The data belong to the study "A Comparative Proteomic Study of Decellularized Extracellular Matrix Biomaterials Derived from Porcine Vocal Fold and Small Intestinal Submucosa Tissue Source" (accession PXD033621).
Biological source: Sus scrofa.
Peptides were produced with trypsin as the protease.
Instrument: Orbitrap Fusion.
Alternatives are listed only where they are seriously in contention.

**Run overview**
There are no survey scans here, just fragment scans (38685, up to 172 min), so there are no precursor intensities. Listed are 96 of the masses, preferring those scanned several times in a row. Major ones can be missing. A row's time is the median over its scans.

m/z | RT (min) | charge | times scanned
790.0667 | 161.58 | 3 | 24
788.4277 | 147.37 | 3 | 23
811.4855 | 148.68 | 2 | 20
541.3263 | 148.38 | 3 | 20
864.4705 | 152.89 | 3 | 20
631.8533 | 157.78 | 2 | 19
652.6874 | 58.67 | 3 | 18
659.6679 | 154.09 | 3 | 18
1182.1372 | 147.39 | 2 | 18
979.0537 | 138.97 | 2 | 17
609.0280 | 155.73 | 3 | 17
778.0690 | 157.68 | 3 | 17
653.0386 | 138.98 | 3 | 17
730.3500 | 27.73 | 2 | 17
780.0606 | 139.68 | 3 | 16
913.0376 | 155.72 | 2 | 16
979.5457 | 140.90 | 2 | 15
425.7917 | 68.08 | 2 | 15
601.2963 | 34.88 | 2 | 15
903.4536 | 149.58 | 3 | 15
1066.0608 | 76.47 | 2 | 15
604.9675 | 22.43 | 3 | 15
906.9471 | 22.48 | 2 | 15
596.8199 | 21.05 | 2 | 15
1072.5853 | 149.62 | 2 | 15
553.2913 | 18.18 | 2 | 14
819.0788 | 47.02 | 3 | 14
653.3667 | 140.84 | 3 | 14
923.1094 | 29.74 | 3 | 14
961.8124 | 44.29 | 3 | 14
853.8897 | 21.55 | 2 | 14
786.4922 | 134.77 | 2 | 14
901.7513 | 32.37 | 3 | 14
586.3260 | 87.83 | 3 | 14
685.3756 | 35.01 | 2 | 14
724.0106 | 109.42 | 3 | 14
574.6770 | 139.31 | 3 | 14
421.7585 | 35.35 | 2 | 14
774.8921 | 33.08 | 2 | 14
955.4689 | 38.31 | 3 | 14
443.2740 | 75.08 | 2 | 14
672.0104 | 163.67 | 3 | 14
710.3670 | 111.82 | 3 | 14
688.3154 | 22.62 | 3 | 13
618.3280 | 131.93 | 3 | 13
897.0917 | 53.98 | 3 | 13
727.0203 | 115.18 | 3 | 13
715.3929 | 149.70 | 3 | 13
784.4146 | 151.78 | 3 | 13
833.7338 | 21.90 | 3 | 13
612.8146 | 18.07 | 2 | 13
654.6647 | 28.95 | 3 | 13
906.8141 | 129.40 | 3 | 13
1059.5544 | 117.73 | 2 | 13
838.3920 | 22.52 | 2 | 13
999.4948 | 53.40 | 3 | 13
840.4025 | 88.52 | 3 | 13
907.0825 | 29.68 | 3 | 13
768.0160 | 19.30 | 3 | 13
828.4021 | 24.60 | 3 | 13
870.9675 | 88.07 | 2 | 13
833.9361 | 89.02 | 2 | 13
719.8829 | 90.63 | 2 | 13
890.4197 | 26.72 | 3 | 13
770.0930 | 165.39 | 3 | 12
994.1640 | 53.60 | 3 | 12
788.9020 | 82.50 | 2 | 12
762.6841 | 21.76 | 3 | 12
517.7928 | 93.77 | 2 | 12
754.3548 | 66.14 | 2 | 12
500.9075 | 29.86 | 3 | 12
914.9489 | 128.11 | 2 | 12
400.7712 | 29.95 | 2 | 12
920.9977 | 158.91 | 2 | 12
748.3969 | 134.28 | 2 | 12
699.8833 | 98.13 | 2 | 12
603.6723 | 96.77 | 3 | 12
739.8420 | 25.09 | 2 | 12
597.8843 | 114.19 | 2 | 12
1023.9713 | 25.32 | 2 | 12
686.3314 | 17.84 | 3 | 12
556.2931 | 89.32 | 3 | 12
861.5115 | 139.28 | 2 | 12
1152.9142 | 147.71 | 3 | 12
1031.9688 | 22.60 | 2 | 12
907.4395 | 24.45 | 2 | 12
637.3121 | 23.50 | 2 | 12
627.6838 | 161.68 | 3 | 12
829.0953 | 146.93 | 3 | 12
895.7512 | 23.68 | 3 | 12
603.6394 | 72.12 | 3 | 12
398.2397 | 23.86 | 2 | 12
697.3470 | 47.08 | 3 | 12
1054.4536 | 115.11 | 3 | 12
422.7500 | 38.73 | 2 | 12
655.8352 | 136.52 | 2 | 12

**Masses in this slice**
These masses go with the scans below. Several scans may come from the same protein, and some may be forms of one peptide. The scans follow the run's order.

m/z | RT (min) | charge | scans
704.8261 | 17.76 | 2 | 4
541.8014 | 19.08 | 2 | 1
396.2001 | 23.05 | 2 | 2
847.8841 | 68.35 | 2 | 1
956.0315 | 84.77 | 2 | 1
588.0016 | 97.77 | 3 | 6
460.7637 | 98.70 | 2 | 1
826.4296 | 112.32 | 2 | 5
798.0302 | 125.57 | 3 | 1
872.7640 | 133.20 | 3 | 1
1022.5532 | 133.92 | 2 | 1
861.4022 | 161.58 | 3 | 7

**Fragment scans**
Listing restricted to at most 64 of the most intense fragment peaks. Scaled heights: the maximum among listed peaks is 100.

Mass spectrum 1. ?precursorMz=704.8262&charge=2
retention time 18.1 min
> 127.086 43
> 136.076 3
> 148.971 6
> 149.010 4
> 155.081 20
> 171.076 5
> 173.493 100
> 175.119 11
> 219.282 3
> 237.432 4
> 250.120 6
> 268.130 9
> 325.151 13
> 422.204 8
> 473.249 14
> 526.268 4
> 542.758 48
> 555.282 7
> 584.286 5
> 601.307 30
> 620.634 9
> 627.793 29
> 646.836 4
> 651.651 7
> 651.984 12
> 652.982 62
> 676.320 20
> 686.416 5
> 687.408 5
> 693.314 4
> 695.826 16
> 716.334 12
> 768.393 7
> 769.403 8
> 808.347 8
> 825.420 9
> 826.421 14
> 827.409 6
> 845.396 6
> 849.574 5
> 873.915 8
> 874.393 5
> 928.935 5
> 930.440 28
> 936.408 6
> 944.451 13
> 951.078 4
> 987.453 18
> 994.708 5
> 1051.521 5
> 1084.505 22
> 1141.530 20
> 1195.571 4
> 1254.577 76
Matches: {"GPP[+15.9949]GPTGANGP[+15.9949]P[+15.9949]GER": "weak, 40%"}
Protein: Collagen type V alpha 3 chain (COL5A3, A0A8D1M359), if the peptide is right
Ion assignments: 127.086: a2 | 155.081: b2 | 171.076: internal-P[+15.9949]G | 175.119: y1 | 250.120: b3-H2O | 268.130: b3 | 325.151: b4 | 422.204: b5 | 542.758: y11++ | 627.793: y13++ | 676.320: y14++ | 695.826: precursor-H2O++ | 987.453: y10 | 1084.505: y11 | 1141.530: y12 | 1254.577: y13

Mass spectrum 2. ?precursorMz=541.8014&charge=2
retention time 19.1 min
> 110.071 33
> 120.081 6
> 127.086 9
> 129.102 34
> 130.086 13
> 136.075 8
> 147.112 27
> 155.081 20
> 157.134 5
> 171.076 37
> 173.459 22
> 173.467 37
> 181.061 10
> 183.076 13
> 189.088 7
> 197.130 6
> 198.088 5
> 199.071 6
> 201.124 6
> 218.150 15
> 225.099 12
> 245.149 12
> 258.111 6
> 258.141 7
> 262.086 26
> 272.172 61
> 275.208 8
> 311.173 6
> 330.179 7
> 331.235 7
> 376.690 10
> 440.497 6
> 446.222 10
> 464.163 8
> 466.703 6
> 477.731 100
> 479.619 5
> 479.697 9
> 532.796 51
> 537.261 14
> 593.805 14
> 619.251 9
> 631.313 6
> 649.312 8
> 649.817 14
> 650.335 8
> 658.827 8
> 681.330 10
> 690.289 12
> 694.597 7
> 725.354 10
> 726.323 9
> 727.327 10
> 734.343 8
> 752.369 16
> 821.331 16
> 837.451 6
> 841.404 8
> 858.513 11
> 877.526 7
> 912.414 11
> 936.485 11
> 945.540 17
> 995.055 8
Matches: {"HSQSLQALAK": "very strong, 99%"}
Protein: Laminin subunit alpha-3 (LAMA3, F1SBB3)
Ion assignments: 110.071: imm H | 129.102: y1-H2O | 130.086: y1-NH3 | 147.112: y1 | 201.124: y2-NH3 | 218.150: y2 | 225.099: b2 | 331.235: y3 | 376.690: b7++ | 532.796: precursor-H2O++ | 681.330: b6 | 752.369: b7 | 858.513: y8 | 936.485: b9 | 945.540: y9

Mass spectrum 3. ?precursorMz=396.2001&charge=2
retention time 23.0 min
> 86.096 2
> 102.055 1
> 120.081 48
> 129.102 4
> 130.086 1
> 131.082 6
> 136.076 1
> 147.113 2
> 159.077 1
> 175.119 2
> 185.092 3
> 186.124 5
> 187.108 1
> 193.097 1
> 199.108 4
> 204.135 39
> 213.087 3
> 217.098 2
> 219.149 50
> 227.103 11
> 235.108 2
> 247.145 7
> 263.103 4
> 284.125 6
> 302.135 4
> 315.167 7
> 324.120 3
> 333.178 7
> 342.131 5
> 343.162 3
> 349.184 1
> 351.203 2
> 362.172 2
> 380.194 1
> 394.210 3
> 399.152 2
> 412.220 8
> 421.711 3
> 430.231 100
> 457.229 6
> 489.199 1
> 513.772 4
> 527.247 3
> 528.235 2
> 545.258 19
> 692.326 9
Matches: {"VFDPEGK": "very strong, 99%"}
Protein: MYL2 (MYL2, Q8MHY0)
Ion assignments: 102.055: imm E | 120.081: imm F | 129.102: y1-H2O | 130.086: y1-NH3 | 147.113: y1 | 185.092: internal-DP-CO | 186.124: y2-H2O | 187.108: y2-NH3 | 199.108: internal-PE-CO | 204.135: y2 | 213.087: internal-DP | 219.149: a2 | 227.103: internal-PE | 235.108: internal-FD-CO | 247.145: b2 | 263.103: internal-FD | 284.125: internal-PEG | 315.167: y3-H2O | 324.120: internal-DPE-H2O | 333.178: y3 | 342.131: internal-DPE | 362.172: b3 | 399.152: internal-DPEG | 412.220: y4-H2O | 430.231: y4 | 489.199: internal-FDPE | 527.247: y5-H2O | 528.235: y5-NH3 | 545.258: y5 | 692.326: y6

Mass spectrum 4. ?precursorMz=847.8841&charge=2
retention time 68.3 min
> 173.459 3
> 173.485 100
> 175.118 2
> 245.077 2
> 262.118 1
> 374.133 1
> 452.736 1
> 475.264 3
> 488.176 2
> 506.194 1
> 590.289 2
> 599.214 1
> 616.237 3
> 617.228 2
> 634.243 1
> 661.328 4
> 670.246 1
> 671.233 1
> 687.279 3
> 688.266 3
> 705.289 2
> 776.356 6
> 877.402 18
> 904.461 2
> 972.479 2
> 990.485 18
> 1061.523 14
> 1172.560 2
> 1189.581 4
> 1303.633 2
Matches: {"EDFNQALTDADNSVR": "very strong, 99%"}
Protein: Laminin subunit alpha-3 (LAMA3, F1SBB3)
Ion assignments: 175.118: y1 | 245.077: b2 | 262.118: internal-FN | 374.133: b3-H2O | 475.264: y4 | 488.176: b4-H2O | 506.194: b4 | 590.289: y5 | 616.237: b5-H2O | 617.228: b5-NH3 | 634.243: b5 | 661.328: y6 | 687.279: b6-H2O | 688.266: b6-NH3 | 705.289: b6 | 776.356: y7 | 877.402: y8 | 972.479: y9-H2O | 990.485: y9 | 1061.523: y10 | 1172.560: y11-NH3 | 1189.581: y11 | 1303.633: y12

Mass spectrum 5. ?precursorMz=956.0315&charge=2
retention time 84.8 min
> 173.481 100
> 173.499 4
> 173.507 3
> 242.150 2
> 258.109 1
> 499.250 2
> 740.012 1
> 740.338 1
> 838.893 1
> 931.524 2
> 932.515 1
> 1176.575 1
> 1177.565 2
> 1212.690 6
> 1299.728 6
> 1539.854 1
Matches: {"LQQEISPALSNLQQTLK": "strong, 90%"}
Protein: Laminin subunit alpha-3 (LAMA3, F1SBB3)
Ion assignments: 242.150: b2 | 499.250: b4 | 931.524: y8 | 1212.690: y11 | 1299.728: y12

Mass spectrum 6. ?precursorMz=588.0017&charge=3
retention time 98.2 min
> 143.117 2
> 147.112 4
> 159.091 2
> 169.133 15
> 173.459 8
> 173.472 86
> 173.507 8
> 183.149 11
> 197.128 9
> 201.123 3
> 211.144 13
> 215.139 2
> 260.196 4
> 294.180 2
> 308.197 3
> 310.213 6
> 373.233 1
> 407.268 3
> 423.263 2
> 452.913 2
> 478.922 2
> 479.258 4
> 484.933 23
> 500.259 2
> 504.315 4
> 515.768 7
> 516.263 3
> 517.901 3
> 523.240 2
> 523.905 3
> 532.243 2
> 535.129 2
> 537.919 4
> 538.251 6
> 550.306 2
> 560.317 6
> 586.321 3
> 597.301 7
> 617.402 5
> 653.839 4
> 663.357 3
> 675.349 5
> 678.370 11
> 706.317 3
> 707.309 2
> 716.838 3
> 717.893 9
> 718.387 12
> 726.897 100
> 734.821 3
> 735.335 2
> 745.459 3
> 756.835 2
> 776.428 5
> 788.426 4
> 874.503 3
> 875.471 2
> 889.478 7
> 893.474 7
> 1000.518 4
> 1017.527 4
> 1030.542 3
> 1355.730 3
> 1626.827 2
Matches: {"LPVPPLQQTLDHYLK": "very strong, 99%"}
Protein: Carnitine O-acetyltransferase (A0A8D1T612)
Ion assignments: 147.112: y1 | 169.133: internal-PV-CO | 183.149: a2 | 197.128: internal-PV | 211.144: b2 | 215.139: internal-TL | 260.196: y2 | 294.180: internal-PVP | 308.197: internal-PPL | 310.213: b3 | 407.268: b4 | 423.263: y3 | 484.933: y12+++ | 500.259: y8-H2O++ | 504.315: b5 | 550.306: y14+++ | 560.317: y4 | 617.402: b6 | 675.349: y5 | 678.370: y11++ | 717.893: y12-H2O++ | 718.387: y12-NH3++ | 726.897: y12++ | 745.459: b7 | 776.428: y13++ | 788.426: y6 | 889.478: y7 | 1000.518: y8-NH3 | 1017.527: y8 | 1355.730: y11

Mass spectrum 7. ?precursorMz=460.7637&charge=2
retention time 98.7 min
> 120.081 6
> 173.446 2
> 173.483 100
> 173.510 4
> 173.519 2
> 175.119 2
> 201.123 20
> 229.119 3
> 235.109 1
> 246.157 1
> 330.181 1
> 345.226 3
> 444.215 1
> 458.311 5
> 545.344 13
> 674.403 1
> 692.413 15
Matches: {"DLFSLVAR": "strong, 90%", "DLFSLGLR": "very weak, 5%"}
Different peptides fit this precursor.
Protein: Serpin family F member 2 (SERPINF2, A0A4X1U3Z8)
Ion assignments (top candidate): 120.081: imm F | 175.119: y1 | 201.123: a2 | 229.119: b2 | 246.157: y2 | 345.226: y3 | 458.311: y4 | 545.344: y5 | 674.403: y6-H2O | 692.413: y6

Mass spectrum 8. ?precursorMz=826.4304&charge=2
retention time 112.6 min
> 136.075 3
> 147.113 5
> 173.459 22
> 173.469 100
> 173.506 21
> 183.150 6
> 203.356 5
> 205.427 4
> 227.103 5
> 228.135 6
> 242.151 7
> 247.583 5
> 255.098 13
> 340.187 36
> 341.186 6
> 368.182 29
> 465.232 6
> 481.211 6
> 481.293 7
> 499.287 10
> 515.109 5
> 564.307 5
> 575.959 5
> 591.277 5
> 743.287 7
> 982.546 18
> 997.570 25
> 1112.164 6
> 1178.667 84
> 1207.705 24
Matches: none found

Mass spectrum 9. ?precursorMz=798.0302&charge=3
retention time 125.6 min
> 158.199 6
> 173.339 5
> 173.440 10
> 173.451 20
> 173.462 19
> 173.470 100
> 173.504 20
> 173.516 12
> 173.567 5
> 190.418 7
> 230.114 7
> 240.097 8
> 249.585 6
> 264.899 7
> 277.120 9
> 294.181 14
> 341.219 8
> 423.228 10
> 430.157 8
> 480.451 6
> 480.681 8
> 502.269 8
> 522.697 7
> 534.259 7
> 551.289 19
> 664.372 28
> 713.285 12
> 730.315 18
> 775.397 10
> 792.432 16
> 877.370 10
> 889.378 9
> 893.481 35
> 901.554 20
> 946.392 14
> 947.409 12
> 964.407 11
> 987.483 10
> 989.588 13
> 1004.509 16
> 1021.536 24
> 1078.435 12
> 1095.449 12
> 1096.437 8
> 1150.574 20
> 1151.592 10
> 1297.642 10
Matches: {"ADGAN[+0.9840]SNVFSMFEQTQIQEFK": "strong, 85%", "ADGANSN[+0.9840]VFSMFEQTQIQEFK": "very weak, 5%"}
The doubt is over which residue is modified.
Protein: MYL2 (MYL2, Q8MHY0)
Ion assignments (top candidate): 230.114: internal-QT | 277.120: internal-FE | 294.181: y2 | 423.228: y3 | 430.157: b5 | 502.269: y8-H2O++ | 534.259: y4-NH3 | 551.289: y4 | 664.372: y5 | 713.285: b8-NH3 | 730.315: b8 | 775.397: y6-NH3 | 792.432: y6 | 877.370: b9 | 893.481: y7 | 946.392: b10-H2O | 964.407: b10 | 1004.509: y8-NH3 | 1021.536: y8 | 1078.435: b11-NH3 | 1095.449: b11 | 1150.574: y9 | 1297.642: y10

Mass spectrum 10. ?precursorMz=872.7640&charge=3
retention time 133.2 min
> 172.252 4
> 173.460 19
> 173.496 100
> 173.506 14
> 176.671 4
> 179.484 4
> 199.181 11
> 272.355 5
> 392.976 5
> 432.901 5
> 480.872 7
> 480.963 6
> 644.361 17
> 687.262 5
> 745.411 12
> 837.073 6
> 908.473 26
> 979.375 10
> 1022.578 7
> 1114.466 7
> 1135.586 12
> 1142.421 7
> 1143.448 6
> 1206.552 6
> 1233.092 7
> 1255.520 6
Matches: {"LIPEFSEDC[+58.0055]LYLNIYTPADLTK": "weak, 60%"}
Protein: a variant or close relative of Liver carboxylesterase (Q29550), if the peptide is right
Ion assignments: 199.181: a2 | 644.361: y6 | 745.411: y7 | 908.473: y8 | 1135.586: y10

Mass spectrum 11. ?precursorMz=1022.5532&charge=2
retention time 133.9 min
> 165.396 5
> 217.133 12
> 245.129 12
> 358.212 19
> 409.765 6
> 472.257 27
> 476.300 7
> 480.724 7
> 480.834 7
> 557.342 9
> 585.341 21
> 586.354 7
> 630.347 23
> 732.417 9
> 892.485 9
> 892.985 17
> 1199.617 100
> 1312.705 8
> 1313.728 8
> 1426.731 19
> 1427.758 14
Matches: {"LFPFINIPEELTPVATDK": "strong, 90%"}
Protein: a variant or close relative of Liver carboxylesterase (Q29550)
Ion assignments: 217.133: internal-FP-CO | 245.129: internal-FP | 358.212: b3 | 472.257: internal-PFIN | 585.341: internal-PFINI | 630.347: y6 | 732.417: b6 | 892.485: y16++ | 892.985: y16++ 13C | 1199.617: y11 | 1312.705: y12 | 1313.728: b11 | 1426.731: y13

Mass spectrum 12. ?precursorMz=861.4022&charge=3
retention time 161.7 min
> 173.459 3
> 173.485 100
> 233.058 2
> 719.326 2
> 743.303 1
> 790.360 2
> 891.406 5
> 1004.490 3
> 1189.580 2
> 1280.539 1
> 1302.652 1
Matches: {"C[+58.0055]AVDAATAYENILNAITAAEDAADK": "strong, 90%"}
Protein: Laminin subunit alpha-3 (LAMA3, F1SBB3)
Ion assignments: 233.058: b2 | 719.326: y7 | 743.303: b8-H2O | 790.360: y8 | 891.406: y9 | 1004.490: y10 | 1189.580: y12 | 1280.539: b12 | 1302.652: y13

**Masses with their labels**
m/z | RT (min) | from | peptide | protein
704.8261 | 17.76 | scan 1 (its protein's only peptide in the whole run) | GPP[+15.9949]GPTGANGP[+15.9949]P[+15.9949]GER (only a guess) | COL5A3, if the peptide is right (rests on one peptide)
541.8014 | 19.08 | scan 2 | HSQSLQALAK | LAMA3
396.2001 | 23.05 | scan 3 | VFDPEGK | MYL2
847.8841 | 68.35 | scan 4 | EDFNQALTDADNSVR | LAMA3
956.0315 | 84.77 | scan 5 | LQQEISPALSNLQQTLK | LAMA3
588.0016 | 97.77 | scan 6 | LPVPPLQQTLDHYLK | Carnitine O-acetyltransferase (A0A8D1T612)
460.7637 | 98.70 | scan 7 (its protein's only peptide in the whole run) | DLFSLVAR | SERPINF2 (rests on one peptide)
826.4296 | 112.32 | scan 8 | not assigned | -
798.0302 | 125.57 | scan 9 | ADGAN[+0.9840]SNVFSMFEQTQIQEFK (site uncertain) | MYL2
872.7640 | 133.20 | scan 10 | LIPEFSEDC[+58.0055]LYLNIYTPADLTK (uncertain) | a variant or close relative of Liver carboxylesterase (Q29550), if the peptide is right
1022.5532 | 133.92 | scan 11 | LFPFINIPEELTPVATDK | a variant or close relative of Liver carboxylesterase (Q29550)
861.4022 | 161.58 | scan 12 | C[+58.0055]AVDAATAYENILNAITAAEDAADK | LAMA3

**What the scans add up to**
- Scans 2, 4, 5 and 12: 4 peptides of Laminin subunit alpha-3 (LAMA3, F1SBB3). These scans cover residues 2156-2165, 2182-2206, 2248-2264 and 2337-2351 of its 3345 residues.
- Scans 3 and 9: 2 peptides of MYL2 (MYL2, Q8MHY0). These scans cover residues 10-30 and 105-111 of its 166 residues.